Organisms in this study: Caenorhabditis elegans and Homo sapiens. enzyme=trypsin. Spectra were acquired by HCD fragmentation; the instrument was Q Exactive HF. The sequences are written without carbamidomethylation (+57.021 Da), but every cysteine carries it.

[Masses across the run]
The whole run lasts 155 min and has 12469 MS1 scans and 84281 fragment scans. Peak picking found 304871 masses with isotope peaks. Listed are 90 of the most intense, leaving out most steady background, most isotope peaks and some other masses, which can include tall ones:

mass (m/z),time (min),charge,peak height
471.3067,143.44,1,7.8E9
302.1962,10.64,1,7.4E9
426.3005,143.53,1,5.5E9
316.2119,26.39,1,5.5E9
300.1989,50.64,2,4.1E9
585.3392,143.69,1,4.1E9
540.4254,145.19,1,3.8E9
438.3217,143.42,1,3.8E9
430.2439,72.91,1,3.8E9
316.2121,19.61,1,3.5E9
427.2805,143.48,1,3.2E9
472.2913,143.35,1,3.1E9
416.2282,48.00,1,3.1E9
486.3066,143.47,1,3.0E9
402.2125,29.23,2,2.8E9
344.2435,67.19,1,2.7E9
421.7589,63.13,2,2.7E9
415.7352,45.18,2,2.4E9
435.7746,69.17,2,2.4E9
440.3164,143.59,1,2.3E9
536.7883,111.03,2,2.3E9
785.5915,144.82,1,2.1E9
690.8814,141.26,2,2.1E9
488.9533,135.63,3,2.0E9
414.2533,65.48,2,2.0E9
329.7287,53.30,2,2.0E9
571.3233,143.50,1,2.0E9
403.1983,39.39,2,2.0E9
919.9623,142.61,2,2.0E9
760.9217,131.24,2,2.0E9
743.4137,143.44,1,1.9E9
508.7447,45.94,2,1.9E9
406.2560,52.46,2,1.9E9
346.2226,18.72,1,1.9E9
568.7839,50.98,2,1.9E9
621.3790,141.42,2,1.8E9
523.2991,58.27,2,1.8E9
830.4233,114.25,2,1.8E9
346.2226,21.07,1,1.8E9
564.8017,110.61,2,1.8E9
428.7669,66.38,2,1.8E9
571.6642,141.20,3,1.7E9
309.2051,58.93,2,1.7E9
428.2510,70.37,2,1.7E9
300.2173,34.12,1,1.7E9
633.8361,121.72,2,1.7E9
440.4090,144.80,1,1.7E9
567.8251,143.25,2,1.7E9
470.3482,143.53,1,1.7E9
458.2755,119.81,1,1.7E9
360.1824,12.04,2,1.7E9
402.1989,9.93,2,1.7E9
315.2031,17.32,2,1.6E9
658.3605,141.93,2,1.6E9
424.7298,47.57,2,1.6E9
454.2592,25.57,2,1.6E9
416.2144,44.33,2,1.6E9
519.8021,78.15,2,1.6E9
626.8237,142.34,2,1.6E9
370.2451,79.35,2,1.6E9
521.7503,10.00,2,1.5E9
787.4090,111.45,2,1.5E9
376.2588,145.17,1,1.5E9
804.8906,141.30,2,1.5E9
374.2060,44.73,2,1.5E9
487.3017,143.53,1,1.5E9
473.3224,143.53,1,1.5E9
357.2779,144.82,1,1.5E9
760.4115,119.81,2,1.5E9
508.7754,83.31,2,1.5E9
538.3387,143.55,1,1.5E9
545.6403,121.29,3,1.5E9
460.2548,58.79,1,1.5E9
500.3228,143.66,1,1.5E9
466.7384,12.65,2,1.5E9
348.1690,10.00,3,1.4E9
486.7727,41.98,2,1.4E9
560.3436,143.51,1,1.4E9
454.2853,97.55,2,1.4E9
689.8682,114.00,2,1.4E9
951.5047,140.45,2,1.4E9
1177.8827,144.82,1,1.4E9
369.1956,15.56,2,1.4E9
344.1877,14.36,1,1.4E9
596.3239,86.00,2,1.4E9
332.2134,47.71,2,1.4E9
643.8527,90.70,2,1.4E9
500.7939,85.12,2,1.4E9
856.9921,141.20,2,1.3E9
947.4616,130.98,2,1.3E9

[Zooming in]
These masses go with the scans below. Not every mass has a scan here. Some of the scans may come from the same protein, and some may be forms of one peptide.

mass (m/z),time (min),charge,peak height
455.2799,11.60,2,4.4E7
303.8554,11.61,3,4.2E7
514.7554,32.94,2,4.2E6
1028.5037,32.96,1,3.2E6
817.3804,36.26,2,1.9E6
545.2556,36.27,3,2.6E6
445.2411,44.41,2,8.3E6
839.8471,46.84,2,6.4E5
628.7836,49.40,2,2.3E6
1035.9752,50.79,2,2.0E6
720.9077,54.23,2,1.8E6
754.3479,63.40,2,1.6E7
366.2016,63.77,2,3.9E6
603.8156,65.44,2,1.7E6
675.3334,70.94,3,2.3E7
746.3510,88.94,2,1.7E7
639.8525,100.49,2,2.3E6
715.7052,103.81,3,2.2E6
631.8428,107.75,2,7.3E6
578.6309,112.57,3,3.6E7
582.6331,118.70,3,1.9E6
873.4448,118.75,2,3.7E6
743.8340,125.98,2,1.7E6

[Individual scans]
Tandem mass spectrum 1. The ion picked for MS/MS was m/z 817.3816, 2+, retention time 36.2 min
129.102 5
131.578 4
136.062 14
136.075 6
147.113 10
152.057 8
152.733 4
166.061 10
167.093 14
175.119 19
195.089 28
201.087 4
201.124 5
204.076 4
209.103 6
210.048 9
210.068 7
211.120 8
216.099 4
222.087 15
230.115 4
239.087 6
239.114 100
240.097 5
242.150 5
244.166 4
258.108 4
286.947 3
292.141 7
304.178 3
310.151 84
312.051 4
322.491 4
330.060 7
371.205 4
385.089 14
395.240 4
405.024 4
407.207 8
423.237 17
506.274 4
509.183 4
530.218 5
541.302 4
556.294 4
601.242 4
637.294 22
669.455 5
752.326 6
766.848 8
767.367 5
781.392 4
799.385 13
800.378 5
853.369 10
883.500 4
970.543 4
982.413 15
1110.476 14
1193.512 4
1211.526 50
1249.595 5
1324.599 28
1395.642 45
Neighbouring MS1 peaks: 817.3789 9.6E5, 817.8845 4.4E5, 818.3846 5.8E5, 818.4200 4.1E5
Interpretation: THAITQETDTETMR
How sure: 99%
Source protein: Intermediate filament protein ifa-1 (ifa-1, P90901)
Matched peaks: 239.11: b2, 310.15: b3, 1211.53: y10, 1395.64: y12, 1324.60: y11, 637.29: y5, 175.12: y1, 423.24: b4, 982.41: y8, 1110.48: y9, 853.37: y7, 211.12: a2, 407.21: y3, 766.85: y13++, 292.14: b3-H2O, 752.33: y6, 209.10: internal HA, 240.10: internal QE-H2O, 395.24: a4, 230.12: internal TQ, 1193.51: y10-H2O, 506.27: b5-H2O, 781.39: b7, 258.11: internal QE

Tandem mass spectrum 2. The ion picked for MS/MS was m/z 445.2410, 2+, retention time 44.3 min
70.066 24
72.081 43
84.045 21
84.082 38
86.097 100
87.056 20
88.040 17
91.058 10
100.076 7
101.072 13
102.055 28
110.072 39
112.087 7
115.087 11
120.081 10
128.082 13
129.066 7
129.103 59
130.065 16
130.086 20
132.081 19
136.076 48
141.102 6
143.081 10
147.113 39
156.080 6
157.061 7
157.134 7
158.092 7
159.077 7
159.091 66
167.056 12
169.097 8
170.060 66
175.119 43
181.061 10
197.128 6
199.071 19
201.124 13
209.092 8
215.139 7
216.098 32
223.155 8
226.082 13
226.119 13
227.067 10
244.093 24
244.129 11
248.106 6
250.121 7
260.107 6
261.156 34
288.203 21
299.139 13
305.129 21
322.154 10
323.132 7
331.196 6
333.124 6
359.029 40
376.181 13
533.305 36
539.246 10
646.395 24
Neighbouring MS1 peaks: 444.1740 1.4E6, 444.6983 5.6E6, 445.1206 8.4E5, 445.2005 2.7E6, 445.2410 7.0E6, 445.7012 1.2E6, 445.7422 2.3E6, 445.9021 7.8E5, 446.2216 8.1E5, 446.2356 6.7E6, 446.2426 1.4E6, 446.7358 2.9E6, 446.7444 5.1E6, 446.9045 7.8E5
Interpretation: NELSSAIR
How sure: 95%
Source protein: Intermediate filament protein ifa-1 (ifa-1, P90901) (or a close relative)
Matched peaks: 86.10: imm. L/I, 175.12: y1, 533.31: y5, 216.10: a2, 102.06: imm. E, 244.09: b2, 646.40: y6, 84.05: imm. E-H2O, 288.20: y2, 87.06: a1, 226.08: b2-H2O, 227.07: b2-NH3, 158.09: y1-NH3, 112.09: imm. R-NH3

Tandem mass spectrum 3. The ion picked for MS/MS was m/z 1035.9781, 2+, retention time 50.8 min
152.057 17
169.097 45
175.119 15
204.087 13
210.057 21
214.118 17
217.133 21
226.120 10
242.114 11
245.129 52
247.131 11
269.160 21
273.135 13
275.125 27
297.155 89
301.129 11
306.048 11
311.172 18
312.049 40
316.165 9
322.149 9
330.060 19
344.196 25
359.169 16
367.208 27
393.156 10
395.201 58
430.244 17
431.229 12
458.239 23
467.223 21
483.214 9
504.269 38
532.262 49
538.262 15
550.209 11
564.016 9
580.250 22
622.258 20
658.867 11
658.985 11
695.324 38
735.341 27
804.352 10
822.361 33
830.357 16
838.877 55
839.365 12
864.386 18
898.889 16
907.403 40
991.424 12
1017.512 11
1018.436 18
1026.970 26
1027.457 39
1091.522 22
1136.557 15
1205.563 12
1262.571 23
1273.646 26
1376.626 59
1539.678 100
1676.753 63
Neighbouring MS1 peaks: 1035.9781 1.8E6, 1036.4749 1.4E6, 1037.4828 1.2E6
Interpretation: no confident match

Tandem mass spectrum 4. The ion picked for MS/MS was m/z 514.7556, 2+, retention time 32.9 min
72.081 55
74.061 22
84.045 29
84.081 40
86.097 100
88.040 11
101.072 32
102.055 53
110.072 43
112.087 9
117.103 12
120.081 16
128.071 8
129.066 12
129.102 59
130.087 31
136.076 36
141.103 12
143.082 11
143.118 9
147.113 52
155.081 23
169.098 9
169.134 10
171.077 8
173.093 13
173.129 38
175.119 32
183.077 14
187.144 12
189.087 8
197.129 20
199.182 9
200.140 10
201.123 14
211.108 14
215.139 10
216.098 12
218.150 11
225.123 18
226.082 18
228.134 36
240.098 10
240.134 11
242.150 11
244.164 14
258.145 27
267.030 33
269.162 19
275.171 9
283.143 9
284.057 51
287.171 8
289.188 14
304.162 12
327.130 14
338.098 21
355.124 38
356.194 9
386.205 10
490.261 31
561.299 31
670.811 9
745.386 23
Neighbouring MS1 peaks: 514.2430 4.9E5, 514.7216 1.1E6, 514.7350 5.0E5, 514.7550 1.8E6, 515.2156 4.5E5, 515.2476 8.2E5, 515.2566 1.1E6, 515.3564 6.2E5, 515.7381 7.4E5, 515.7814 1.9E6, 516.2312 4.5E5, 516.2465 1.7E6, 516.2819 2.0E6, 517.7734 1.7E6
Interpretation: [Gln->pyro-Glu]-QNELASQQK
How sure: 99%
Source protein: NADH dehydrogenase [ubiquinone] 1 alpha subcomplex subunit 7 (ndua-7, O02267)
Matched peaks: 86.10: imm. L/I, 129.10: y1-H2O, 102.06: imm. E, 147.11: y1, 84.08: imm. K-NH3, 355.12: b3, 101.07: imm. Q, 130.09: y1-NH3, 561.30: y5, 490.26: y4, 84.05: a1, 258.15: y2-NH3, 338.10: b3-NH3, 226.08: b2, 327.13: a3, 386.21: y3-NH3, 275.17: y2

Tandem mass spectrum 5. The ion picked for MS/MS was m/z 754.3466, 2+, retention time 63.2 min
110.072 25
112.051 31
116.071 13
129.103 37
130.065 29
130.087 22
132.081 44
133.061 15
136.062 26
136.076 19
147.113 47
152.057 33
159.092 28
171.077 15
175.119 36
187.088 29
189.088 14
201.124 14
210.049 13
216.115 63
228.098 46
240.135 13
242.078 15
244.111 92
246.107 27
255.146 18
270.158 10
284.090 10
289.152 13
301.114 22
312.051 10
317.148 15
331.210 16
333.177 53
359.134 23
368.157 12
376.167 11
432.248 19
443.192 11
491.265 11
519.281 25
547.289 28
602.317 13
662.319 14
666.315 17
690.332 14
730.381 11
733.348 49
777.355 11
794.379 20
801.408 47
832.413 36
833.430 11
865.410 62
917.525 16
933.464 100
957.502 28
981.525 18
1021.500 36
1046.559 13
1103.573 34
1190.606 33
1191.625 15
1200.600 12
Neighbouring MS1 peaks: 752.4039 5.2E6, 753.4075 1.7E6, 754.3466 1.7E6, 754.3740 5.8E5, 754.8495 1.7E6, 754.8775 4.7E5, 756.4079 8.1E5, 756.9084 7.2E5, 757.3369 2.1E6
Interpretation: GWDQGVAQM[Oxidation]SVGEK
How sure: 99%
Source protein: peptidylprolyl isomerase (FKBP-2, Q27462)
Matched peaks: 244.11: b2, 216.12: a2, 865.41: y8, 333.18: y3, 801.41: y8-CH4SO, 147.11: y1, 129.10: y1-H2O, 1021.50: y10, 159.09: imm. W, 957.50: y10-CH4SO, 519.28: y5, 359.13: b3, 301.11: internal DQG, 130.09: y1-NH3, 794.38: y7, 432.25: y4, 666.32: y6, 602.32: y6-CH4SO, 777.36: y7-NH3

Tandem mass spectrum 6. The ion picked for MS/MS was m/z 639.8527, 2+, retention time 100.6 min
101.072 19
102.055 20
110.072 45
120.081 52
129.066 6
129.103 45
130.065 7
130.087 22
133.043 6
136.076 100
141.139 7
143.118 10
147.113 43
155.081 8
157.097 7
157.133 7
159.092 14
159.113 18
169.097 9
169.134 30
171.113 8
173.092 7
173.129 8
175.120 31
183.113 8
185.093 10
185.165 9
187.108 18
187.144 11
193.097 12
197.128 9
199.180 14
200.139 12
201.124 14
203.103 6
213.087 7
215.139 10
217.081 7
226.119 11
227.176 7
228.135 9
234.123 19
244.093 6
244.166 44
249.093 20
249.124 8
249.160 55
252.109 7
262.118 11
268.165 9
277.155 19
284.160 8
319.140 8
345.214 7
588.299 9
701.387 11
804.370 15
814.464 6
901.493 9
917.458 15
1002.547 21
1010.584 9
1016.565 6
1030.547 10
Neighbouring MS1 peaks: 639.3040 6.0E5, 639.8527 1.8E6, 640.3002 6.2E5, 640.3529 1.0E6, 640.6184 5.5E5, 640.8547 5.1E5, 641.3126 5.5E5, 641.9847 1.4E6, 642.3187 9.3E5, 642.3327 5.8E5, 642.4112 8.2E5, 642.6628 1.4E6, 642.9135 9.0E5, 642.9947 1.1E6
Interpretation: LYTSLLNETPK
How sure: 99%
Source protein: Sphingomyelin phosphodiesterase 4 (CELE_R05D11.9, Q95ZR2)
Matched peaks: 136.08: imm. Y, 249.16: a2, 129.10: y1-H2O, 244.17: y2, 147.11: y1, 130.09: y1-NH3, 1002.55: y9, 102.06: imm. E, 277.16: b2, 917.46: b8-NH3, 701.39: y6, 901.49: y8, 588.30: y5, 345.21: y3, 814.46: y7

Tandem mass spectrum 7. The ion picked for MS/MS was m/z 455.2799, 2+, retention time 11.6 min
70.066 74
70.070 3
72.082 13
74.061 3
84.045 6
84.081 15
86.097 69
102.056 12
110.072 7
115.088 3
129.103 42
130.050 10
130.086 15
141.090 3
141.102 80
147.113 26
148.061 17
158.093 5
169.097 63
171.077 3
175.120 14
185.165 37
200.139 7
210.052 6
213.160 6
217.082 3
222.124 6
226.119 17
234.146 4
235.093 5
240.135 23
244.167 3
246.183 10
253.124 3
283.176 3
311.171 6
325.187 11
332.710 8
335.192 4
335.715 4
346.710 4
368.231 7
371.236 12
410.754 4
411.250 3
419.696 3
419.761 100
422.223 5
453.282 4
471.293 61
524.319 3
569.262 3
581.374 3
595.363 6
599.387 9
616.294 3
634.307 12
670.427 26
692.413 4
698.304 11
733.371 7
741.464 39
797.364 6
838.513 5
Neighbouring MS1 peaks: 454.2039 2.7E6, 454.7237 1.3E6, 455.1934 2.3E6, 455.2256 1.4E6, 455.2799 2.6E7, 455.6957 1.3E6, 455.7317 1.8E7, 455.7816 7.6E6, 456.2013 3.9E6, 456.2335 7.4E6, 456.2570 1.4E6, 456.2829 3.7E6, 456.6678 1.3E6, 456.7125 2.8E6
Interpretation: APAAKPQVK
How sure: 99%
Source protein: Large ribosomal subunit protein eL30 (rpl-30, Q9XWS4)
Matched peaks: 419.76: y8++, 141.10: a2, 70.07: imm. P, 169.10: b2, 471.29: y4, 129.10: y1-H2O, 741.46: y7, 670.43: y6, 147.11: y1, 240.14: b3, 226.12: internal PQ, 84.08: imm. K-NH3, 130.09: y1-NH3, 72.08: imm. V, 371.24: y7++, 325.19: internal PQV, 246.18: y2, 599.39: y5, 368.23: internal PAAK, 200.14: internal AK, 84.05: imm. Q-NH3, 311.17: b4, 222.12: b3-H2O, 838.51: y8, 453.28: y4-H2O, 335.72: y6++, 411.25: y8-NH3++, 283.18: a4
Further peaks fit a co-eluting peptide: IVEM[Oxidation]STSK (2+, m/z 455.73): 213.16: b2, 234.15: y2, 335.19: y3, 422.22: y4, 569.26: y5, 698.30: y6

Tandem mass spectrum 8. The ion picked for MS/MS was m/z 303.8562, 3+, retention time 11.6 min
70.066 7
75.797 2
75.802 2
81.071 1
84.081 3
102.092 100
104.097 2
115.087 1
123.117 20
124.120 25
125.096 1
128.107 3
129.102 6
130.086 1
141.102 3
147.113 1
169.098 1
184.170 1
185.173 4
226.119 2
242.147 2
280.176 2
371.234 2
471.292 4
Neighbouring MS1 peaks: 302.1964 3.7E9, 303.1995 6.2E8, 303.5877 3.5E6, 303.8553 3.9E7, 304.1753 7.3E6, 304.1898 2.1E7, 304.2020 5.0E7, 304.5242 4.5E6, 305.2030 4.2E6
The same neutral mass as scan 7, in a different charge state and at about the same time. Shared peaks include that scan's b2, y1, y4 and y7++.
Interpretation: APAAKPQVK
How sure: 90%
Source protein: Large ribosomal subunit protein eL30 (rpl-30, Q9XWS4)
Matched peaks: 70.07: imm. P, 129.10: y1-H2O, 471.29: y4, 84.08: imm. K-NH3, 141.10: a2, 280.18: y8+++, 371.23: y7++, 147.11: y1, 169.10: b2, 130.09: y1-NH3

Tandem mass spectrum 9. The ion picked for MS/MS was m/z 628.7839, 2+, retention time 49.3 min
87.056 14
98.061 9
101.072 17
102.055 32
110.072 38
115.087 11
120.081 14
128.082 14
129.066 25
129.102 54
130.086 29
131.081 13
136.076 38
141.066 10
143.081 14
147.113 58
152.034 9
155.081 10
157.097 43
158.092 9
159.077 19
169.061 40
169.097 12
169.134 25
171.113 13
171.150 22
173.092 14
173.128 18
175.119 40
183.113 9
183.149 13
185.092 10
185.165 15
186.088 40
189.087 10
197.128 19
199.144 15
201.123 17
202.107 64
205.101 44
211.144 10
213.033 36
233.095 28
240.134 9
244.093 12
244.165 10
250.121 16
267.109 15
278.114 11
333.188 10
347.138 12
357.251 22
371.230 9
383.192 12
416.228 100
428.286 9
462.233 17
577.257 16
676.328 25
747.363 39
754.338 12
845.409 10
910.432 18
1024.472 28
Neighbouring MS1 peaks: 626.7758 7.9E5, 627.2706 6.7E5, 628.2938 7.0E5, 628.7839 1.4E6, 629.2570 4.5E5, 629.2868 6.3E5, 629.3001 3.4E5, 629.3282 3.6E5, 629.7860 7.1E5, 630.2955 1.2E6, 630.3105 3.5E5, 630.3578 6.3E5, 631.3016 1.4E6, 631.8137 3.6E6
Interpretation: TMNYAVDETGR
How sure: 99%
Source protein: Choline/carnitine acyltransferase domain-containing protein (cpt-5, G5EG54)
Matched peaks: 205.10: a2, 175.12: y1, 747.36: y7, 136.08: imm. Y, 102.06: imm. E, 233.10: b2, 1024.47: y9, 676.33: y6, 910.43: y8, 462.23: y4, 577.26: y5, 87.06: imm. N, 347.14: b3, 333.19: y3, 158.09: y1-NH3

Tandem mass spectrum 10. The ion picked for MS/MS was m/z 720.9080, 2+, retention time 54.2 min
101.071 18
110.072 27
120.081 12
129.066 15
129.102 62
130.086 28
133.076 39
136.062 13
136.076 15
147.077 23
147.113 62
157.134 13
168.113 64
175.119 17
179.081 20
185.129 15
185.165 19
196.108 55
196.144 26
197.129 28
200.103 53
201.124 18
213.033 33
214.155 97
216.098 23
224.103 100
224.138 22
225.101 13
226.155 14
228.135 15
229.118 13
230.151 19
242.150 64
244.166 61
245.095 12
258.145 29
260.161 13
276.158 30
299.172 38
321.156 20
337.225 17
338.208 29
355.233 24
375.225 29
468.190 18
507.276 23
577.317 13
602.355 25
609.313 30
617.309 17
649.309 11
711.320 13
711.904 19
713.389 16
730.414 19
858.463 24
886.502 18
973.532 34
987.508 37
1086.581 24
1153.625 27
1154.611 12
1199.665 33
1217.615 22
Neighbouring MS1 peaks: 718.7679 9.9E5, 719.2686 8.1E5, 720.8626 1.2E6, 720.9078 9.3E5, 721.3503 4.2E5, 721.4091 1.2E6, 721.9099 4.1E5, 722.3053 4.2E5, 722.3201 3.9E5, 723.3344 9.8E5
Interpretation: QILVEGDNVTKPK
How sure: 99%
Source protein: peptidylprolyl isomerase (FKBP-2, Q27462)
Matched peaks: 214.16: a2, 242.15: b2, 147.11: y1, 129.10: y1-H2O, 244.17: y2, 987.51: y9, 1199.67: y11, 338.21: b3-NH3, 130.09: y1-NH3, 1086.58: y10, 355.23: b3, 858.46: y8, 224.14: b2-H2O, 711.90: p-H2O++, 101.07: a1, 337.23: b3-H2O, 226.16: y2-H2O

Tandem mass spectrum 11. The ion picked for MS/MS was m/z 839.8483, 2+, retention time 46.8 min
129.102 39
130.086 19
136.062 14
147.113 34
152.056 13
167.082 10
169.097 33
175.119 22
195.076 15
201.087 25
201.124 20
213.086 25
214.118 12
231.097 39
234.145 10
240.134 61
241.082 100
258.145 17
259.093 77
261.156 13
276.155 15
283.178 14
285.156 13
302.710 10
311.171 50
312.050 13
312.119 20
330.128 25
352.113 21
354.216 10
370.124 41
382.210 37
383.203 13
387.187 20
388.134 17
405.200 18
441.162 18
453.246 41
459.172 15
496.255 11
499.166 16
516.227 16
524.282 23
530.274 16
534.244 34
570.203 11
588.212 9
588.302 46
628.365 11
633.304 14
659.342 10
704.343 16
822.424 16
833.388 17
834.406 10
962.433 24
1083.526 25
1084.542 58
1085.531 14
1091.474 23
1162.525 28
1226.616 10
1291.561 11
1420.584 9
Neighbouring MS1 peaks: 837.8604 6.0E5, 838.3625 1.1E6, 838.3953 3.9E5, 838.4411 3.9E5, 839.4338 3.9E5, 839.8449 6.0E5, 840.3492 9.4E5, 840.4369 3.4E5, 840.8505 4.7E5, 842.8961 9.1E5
Interpretation: EEEEAEEEAVEEEK
How sure: 99%
Source protein: Activin_recp domain-containing protein (CELE_W05H12.1, G5EG41)
Matched peaks: 241.08: b2-H2O, 259.09: b2, 370.12: b3-H2O, 231.10: a2, 129.10: y1-H2O, 147.11: y1, 534.24: y4, 1162.53: y10, 330.13: internal EEA, 201.09: internal EA, 962.43: y8, 1091.47: y9, 387.19: y3-H2O, 312.12: internal EEA-H2O, 130.09: y1-NH3, 405.20: y3, 833.39: y7, 258.15: y2-H2O, 388.13: b3, 704.34: y6, 499.17: b4-H2O, 516.23: y4-H2O, 276.16: y2, 459.17: internal EEEA, 633.30: y5, 1291.56: y11, 570.20: b5-H2O, 588.21: b5, 1420.58: y12

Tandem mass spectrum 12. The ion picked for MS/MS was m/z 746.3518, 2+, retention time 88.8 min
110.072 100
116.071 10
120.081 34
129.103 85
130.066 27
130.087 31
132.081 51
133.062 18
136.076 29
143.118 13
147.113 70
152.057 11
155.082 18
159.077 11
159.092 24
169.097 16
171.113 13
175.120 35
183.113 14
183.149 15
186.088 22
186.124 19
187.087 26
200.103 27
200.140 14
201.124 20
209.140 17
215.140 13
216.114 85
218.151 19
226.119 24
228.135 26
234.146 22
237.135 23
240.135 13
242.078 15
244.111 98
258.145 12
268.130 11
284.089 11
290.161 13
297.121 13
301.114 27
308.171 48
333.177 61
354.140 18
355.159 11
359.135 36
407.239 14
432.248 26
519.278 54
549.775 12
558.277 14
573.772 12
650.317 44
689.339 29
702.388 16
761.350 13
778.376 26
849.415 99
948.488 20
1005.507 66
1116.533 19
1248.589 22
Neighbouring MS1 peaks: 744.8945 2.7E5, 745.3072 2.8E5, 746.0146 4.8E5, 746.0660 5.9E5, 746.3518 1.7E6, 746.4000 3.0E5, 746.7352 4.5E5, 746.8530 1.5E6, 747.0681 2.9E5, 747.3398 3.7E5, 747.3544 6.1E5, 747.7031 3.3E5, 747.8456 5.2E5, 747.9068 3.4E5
Relative to scan 5, the neutral mass is about 15.99 Da lighter. Shared peaks include that scan's b2, b3, y1, y3, y4 and y5. Shifted by that mass: scan 5's y6 to 650.32, y7 to 778.38, y8 to 849.42, y10 to 1005.51.
Interpretation: GWDQGVAQMSVGEK
How sure: 99%
Source protein: peptidylprolyl isomerase (FKBP-2, Q27462)
Matched peaks: 849.42: y8, 244.11: b2, 216.11: a2, 129.10: y1-H2O, 147.11: y1, 1005.51: y10, 333.18: y3, 519.28: y5, 650.32: y6, 359.14: b3, 130.09: y1-NH3, 200.10: internal AQ, 301.11: internal DQG, 432.25: y4, 228.14: internal GVA, 778.38: y7, 159.09: imm. W, 1248.59: y12, 186.09: internal QG, 948.49: y9, 1116.53: y11-NH3, 558.28: y11-H2O++, 171.11: internal VA, 143.12: internal VA-CO, 761.35: y7-NH3, 258.15: y2-H2O

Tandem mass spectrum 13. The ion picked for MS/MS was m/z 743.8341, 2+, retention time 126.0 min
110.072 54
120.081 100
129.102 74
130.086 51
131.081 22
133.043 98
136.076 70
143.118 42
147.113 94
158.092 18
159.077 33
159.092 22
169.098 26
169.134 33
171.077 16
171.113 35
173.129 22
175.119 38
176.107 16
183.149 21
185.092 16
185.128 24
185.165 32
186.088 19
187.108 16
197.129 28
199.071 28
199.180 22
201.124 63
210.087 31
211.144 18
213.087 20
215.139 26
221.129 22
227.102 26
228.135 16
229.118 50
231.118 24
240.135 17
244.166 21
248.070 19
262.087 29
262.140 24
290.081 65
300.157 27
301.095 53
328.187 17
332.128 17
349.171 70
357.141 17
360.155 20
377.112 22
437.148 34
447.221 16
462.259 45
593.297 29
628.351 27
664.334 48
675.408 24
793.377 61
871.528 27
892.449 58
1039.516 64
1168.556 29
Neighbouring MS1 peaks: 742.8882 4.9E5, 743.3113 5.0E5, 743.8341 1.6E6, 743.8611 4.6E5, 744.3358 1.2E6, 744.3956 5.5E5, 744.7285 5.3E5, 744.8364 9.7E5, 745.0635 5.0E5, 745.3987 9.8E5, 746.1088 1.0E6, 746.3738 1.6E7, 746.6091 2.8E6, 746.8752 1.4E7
Interpretation: ASCEFVEAMLSDK
How sure: 99%
Source protein: Choline/carnitine acyltransferase domain-containing protein (cpt-5, G5EG54)
Matched peaks: 120.08: imm. F, 133.04: imm. C(cam), 147.11: y1, 129.10: y1-H2O, 349.17: y3, 1039.52: y9, 793.38: y7, 892.45: y8, 301.10: b3-H2O, 130.09: y1-NH3, 664.33: y6, 462.26: y4, 437.15: internal CEF, 159.08: b2, 593.30: y5, 1168.56: y10, 300.16: internal VEA, 262.14: y2, 377.11: internal SCE, 131.08: a2, 332.13: internal EAM, 447.22: internal FVEA

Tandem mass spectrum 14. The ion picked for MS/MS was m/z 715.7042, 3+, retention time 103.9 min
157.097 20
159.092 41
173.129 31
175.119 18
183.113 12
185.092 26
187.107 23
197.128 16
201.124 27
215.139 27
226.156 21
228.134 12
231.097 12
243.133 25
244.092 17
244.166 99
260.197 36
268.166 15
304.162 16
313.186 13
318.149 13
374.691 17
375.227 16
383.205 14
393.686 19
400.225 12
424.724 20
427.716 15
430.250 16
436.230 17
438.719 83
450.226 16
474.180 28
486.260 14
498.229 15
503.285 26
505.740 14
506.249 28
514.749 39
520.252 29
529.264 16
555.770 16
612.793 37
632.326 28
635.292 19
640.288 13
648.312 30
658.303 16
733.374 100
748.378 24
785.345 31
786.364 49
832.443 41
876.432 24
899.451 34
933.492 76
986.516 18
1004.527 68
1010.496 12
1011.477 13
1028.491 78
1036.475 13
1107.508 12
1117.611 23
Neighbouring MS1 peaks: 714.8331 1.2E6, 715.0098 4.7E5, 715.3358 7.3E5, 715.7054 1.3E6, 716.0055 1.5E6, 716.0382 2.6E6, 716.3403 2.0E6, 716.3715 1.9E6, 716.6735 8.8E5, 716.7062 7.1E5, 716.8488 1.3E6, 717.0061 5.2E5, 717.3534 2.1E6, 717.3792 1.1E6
Interpretation: SPSKEEQLEIATVTEQDLK
How sure: 99%
Source protein: Choline/carnitine acyltransferase domain-containing protein (cpt-5, G5EG54)
Matched peaks: 733.37: y6, 1028.49: b9, 933.49: y8, 1004.53: y9, 786.36: b7, 832.44: y7, 514.75: b9++, 260.20: y2, 899.45: b8, 173.13: internal TV-CO, 632.33: y5, 474.18: internal TEQD, 201.12: internal TV, 215.14: internal LE-CO, 185.09: b2, 503.29: y4, 243.13: internal LE, 1117.61: y10, 157.10: a2, 393.69: b7++, 986.52: y9-H2O, 244.09: internal QD, 450.23: b8++, 375.23: y3, 658.30: b6, 529.26: b5, 486.26: y4-NH3, 505.74: b9-H2O++, 313.19: internal PSK, 640.29: b6-H2O, 183.11: internal TV-H2O, 231.10: internal TE

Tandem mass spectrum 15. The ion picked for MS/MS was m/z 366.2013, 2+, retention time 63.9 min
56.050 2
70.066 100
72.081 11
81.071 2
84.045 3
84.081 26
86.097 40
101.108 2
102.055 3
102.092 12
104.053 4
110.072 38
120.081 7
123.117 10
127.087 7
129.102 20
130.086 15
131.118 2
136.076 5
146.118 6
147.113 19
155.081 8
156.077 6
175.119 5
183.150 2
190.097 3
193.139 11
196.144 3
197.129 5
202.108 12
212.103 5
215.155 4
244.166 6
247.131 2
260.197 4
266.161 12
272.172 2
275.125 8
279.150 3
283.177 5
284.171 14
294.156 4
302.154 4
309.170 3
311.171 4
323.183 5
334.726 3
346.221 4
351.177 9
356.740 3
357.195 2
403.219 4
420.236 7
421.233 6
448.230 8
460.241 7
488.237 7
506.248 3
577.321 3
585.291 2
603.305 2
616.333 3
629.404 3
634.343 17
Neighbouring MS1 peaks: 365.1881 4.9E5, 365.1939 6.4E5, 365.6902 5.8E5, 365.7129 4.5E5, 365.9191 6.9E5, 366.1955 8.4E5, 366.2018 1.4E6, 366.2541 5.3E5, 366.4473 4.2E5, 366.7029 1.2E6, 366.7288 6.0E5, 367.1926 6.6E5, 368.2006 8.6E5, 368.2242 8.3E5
Interpretation: PGGVHHK
How sure: 99%
Source protein: NADH dehydrogenase [ubiquinone] 1 alpha subcomplex subunit 7 (ndua-7, O02267)
Matched peaks: 70.07: imm. P, 110.07: imm. H, 84.08: imm. K-NH3, 129.10: y1-H2O, 147.11: y1, 634.34: y6, 130.09: y1-NH3, 284.17: y2, 266.16: y2-H2O, 72.08: imm. V, 351.18: internal GGVH, 448.23: b5, 155.08: b2, 275.13: internal HH, 127.09: a2, 420.24: a5, 421.23: y3, 212.10: b3, 283.18: a4, 403.22: y3-H2O, 294.16: internal GVH, 311.17: b4, 577.32: y5, 101.11: imm. K, 357.20: p-H2O++, 247.13: internal HH-CO, 585.29: b6

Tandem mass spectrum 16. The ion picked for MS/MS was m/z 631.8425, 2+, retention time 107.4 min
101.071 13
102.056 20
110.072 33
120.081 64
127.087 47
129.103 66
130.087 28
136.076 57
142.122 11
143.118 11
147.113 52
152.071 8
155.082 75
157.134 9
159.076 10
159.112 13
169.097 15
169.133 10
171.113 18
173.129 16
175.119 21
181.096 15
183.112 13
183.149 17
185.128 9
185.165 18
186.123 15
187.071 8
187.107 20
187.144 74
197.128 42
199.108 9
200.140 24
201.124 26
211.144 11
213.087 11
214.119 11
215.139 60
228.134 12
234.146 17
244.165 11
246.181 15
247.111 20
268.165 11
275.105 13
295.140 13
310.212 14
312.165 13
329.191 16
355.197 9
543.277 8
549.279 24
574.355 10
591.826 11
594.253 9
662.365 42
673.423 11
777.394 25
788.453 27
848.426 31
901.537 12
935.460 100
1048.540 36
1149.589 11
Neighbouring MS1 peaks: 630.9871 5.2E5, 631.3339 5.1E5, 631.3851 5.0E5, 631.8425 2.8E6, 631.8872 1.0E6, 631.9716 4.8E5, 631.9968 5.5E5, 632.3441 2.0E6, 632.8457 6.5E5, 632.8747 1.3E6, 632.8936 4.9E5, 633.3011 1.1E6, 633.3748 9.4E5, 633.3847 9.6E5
Interpretation: LTISADLGYGPR
How sure: 99%
Source protein: peptidylprolyl isomerase (FKBP-2, Q27462)
Matched peaks: 935.46: y9, 187.14: a2, 215.14: b2, 136.08: imm. Y, 197.13: b2-H2O, 662.37: y6, 1048.54: y10, 848.43: y8, 777.39: y7, 549.28: y5, 175.12: y1, 329.19: y3, 310.21: b3-H2O, 312.17: y3-NH3, 1149.59: y11

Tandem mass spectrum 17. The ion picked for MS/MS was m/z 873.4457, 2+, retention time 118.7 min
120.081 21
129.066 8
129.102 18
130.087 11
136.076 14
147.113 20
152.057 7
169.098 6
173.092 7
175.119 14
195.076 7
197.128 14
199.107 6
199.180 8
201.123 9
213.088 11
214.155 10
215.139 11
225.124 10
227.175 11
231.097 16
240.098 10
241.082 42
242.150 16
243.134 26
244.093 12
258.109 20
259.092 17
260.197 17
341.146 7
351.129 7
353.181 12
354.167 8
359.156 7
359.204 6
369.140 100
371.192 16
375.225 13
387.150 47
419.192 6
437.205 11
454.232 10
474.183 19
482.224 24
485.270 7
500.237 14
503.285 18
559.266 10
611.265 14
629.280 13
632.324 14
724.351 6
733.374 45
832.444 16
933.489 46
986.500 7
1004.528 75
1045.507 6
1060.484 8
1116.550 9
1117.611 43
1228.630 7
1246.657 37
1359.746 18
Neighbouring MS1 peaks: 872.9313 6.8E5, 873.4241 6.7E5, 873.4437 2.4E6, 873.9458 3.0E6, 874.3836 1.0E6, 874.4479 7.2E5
Relative to scan 14, the neutral mass is about 399.21 Da lighter. Shared peaks include that scan's y3, y4, y5, y6, y7, y8, y9 and y10. Shifted by that mass: scan 14's b6 to 259.09 (b2 here), b7 to 387.15 (b3 here), b8 to 500.24 (b4 here), b9 to 629.28 (b5 here).
Interpretation: EEQLEIATVTEQDLK
How sure: 99%
Source protein: Choline/carnitine acyltransferase domain-containing protein (cpt-5, G5EG54)
Matched peaks: 369.14: b3-H2O, 1004.53: y9, 387.15: b3, 933.49: y8, 733.37: y6, 1117.61: y10, 241.08: b2-H2O, 1246.66: y11, 243.13: internal LE, 482.22: b4-H2O, 147.11: y1, 258.11: internal EQ, 474.18: internal TEQD, 503.29: y4, 1359.75: y12, 129.10: y1-H2O, 259.09: b2, 260.20: y2, 832.44: y7, 371.19: internal EQL, 231.10: a2, 242.15: internal QL, 632.32: y5, 611.27: b5-H2O, 500.24: b4, 629.28: b5, 375.23: y3, 353.18: internal EQL-H2O, 244.09: internal QD, 215.14: internal LE-CO, 130.09: y1-NH3, 225.12: internal LE-H2O, 214.16: internal QL-CO, 240.10: internal EQ-H2O, 201.12: internal TV, 485.27: y4-H2O, 173.09: internal AT, 359.16: a3, 724.35: b6-H2O

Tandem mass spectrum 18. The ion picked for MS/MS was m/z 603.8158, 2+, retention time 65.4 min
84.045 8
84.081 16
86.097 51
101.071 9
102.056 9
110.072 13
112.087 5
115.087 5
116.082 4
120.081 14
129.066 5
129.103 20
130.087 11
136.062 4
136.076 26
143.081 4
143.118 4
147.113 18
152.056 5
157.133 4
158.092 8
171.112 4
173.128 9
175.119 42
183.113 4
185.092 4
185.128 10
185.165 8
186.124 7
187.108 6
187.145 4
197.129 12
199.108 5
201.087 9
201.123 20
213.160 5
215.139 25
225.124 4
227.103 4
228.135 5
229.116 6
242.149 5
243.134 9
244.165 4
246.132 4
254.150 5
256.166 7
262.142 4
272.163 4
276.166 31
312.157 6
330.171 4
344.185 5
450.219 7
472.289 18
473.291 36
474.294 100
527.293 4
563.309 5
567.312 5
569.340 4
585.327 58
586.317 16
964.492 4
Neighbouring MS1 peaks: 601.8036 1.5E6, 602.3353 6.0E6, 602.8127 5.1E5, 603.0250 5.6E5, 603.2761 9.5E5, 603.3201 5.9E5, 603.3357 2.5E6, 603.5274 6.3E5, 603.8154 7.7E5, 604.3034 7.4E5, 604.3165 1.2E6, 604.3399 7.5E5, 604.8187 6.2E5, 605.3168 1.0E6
Interpretation: EISSNIISTDK
How sure: 99%
Source protein: Sphingomyelin phosphodiesterase 4 (CELE_R05D11.9, Q95ZR2)
Matched peaks: 86.10: imm. L/I, 215.14: a2, 129.10: y1-H2O, 147.11: y1, 84.08: imm. K-NH3, 130.09: y1-NH3, 102.06: a1, 243.13: b2, 84.05: imm. E-H2O, 450.22: y4, 312.16: b3-H2O, 563.31: y5, 964.49: y9, 330.17: b3, 262.14: y2, 225.12: b2-H2O

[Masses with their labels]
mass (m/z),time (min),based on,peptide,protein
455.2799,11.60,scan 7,APAAKPQVK,rpl-30
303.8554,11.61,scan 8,APAAKPQVK,rpl-30
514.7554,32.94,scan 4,[Gln->pyro-Glu]-QNELASQQK,ndua-7
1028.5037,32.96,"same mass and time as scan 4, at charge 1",[Gln->pyro-Glu]-QNELASQQK,ndua-7
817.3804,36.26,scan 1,THAITQETDTETMR,ifa-1
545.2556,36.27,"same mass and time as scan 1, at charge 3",THAITQETDTETMR,ifa-1
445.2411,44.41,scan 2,NELSSAIR,ifa-1 (or a close relative)
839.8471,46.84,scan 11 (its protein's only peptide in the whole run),EEEEAEEEAVEEEK,Activin_recp domain-containing protein (G5EG41) (rests on one peptide)
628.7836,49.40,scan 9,TMNYAVDETGR,cpt-5
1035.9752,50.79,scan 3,no label,-
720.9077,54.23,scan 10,QILVEGDNVTKPK,FKBP-2
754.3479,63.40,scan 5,GWDQGVAQM[Oxidation]SVGEK,FKBP-2
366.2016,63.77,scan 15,PGGVHHK,ndua-7
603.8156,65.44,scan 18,EISSNIISTDK,Sphingomyelin phosphodiesterase 4 (Q95ZR2)
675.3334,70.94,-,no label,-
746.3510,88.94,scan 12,GWDQGVAQMSVGEK,FKBP-2
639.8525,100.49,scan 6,LYTSLLNETPK,Sphingomyelin phosphodiesterase 4 (Q95ZR2)
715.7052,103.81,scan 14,SPSKEEQLEIATVTEQDLK,cpt-5
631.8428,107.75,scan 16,LTISADLGYGPR,FKBP-2
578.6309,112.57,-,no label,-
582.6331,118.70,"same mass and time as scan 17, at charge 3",EEQLEIATVTEQDLK,cpt-5
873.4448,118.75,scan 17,EEQLEIATVTEQDLK,cpt-5
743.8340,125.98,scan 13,ASCEFVEAMLSDK,cpt-5

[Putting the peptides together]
- Scans 1 and 2: 2 peptides of Intermediate filament protein ifa-1 (ifa-1, P90901). These scans cover residues 274-281 and 434-447 of its 575 residues. 1 of the peptides could also come from a close relative.
- Scans 4 and 15: 2 peptides of NADH dehydrogenase [ubiquinone] 1 alpha subcomplex subunit 7 (ndua-7, O02267). These scans cover residues 73-79 and 143-151 of its 168 residues.
- Scans 5, 10, 12 and 16: 3 peptides of peptidylprolyl isomerase (FKBP-2, Q27462). These scans cover residues 6-18, 59-72 and 75-86 of its 108 residues.
- Scans 6 and 18: 2 peptides of Sphingomyelin phosphodiesterase 4 (CELE_R05D11.9, Q95ZR2). These scans cover residues 23-33 and 454-464 of its 640 residues.
- Scans 9, 13, 14 and 17: 4 peptides of Choline/carnitine acyltransferase domain-containing protein (cpt-5, G5EG54). These scans cover residues 421-431, 463-481 and 582-594 of its 735 residues.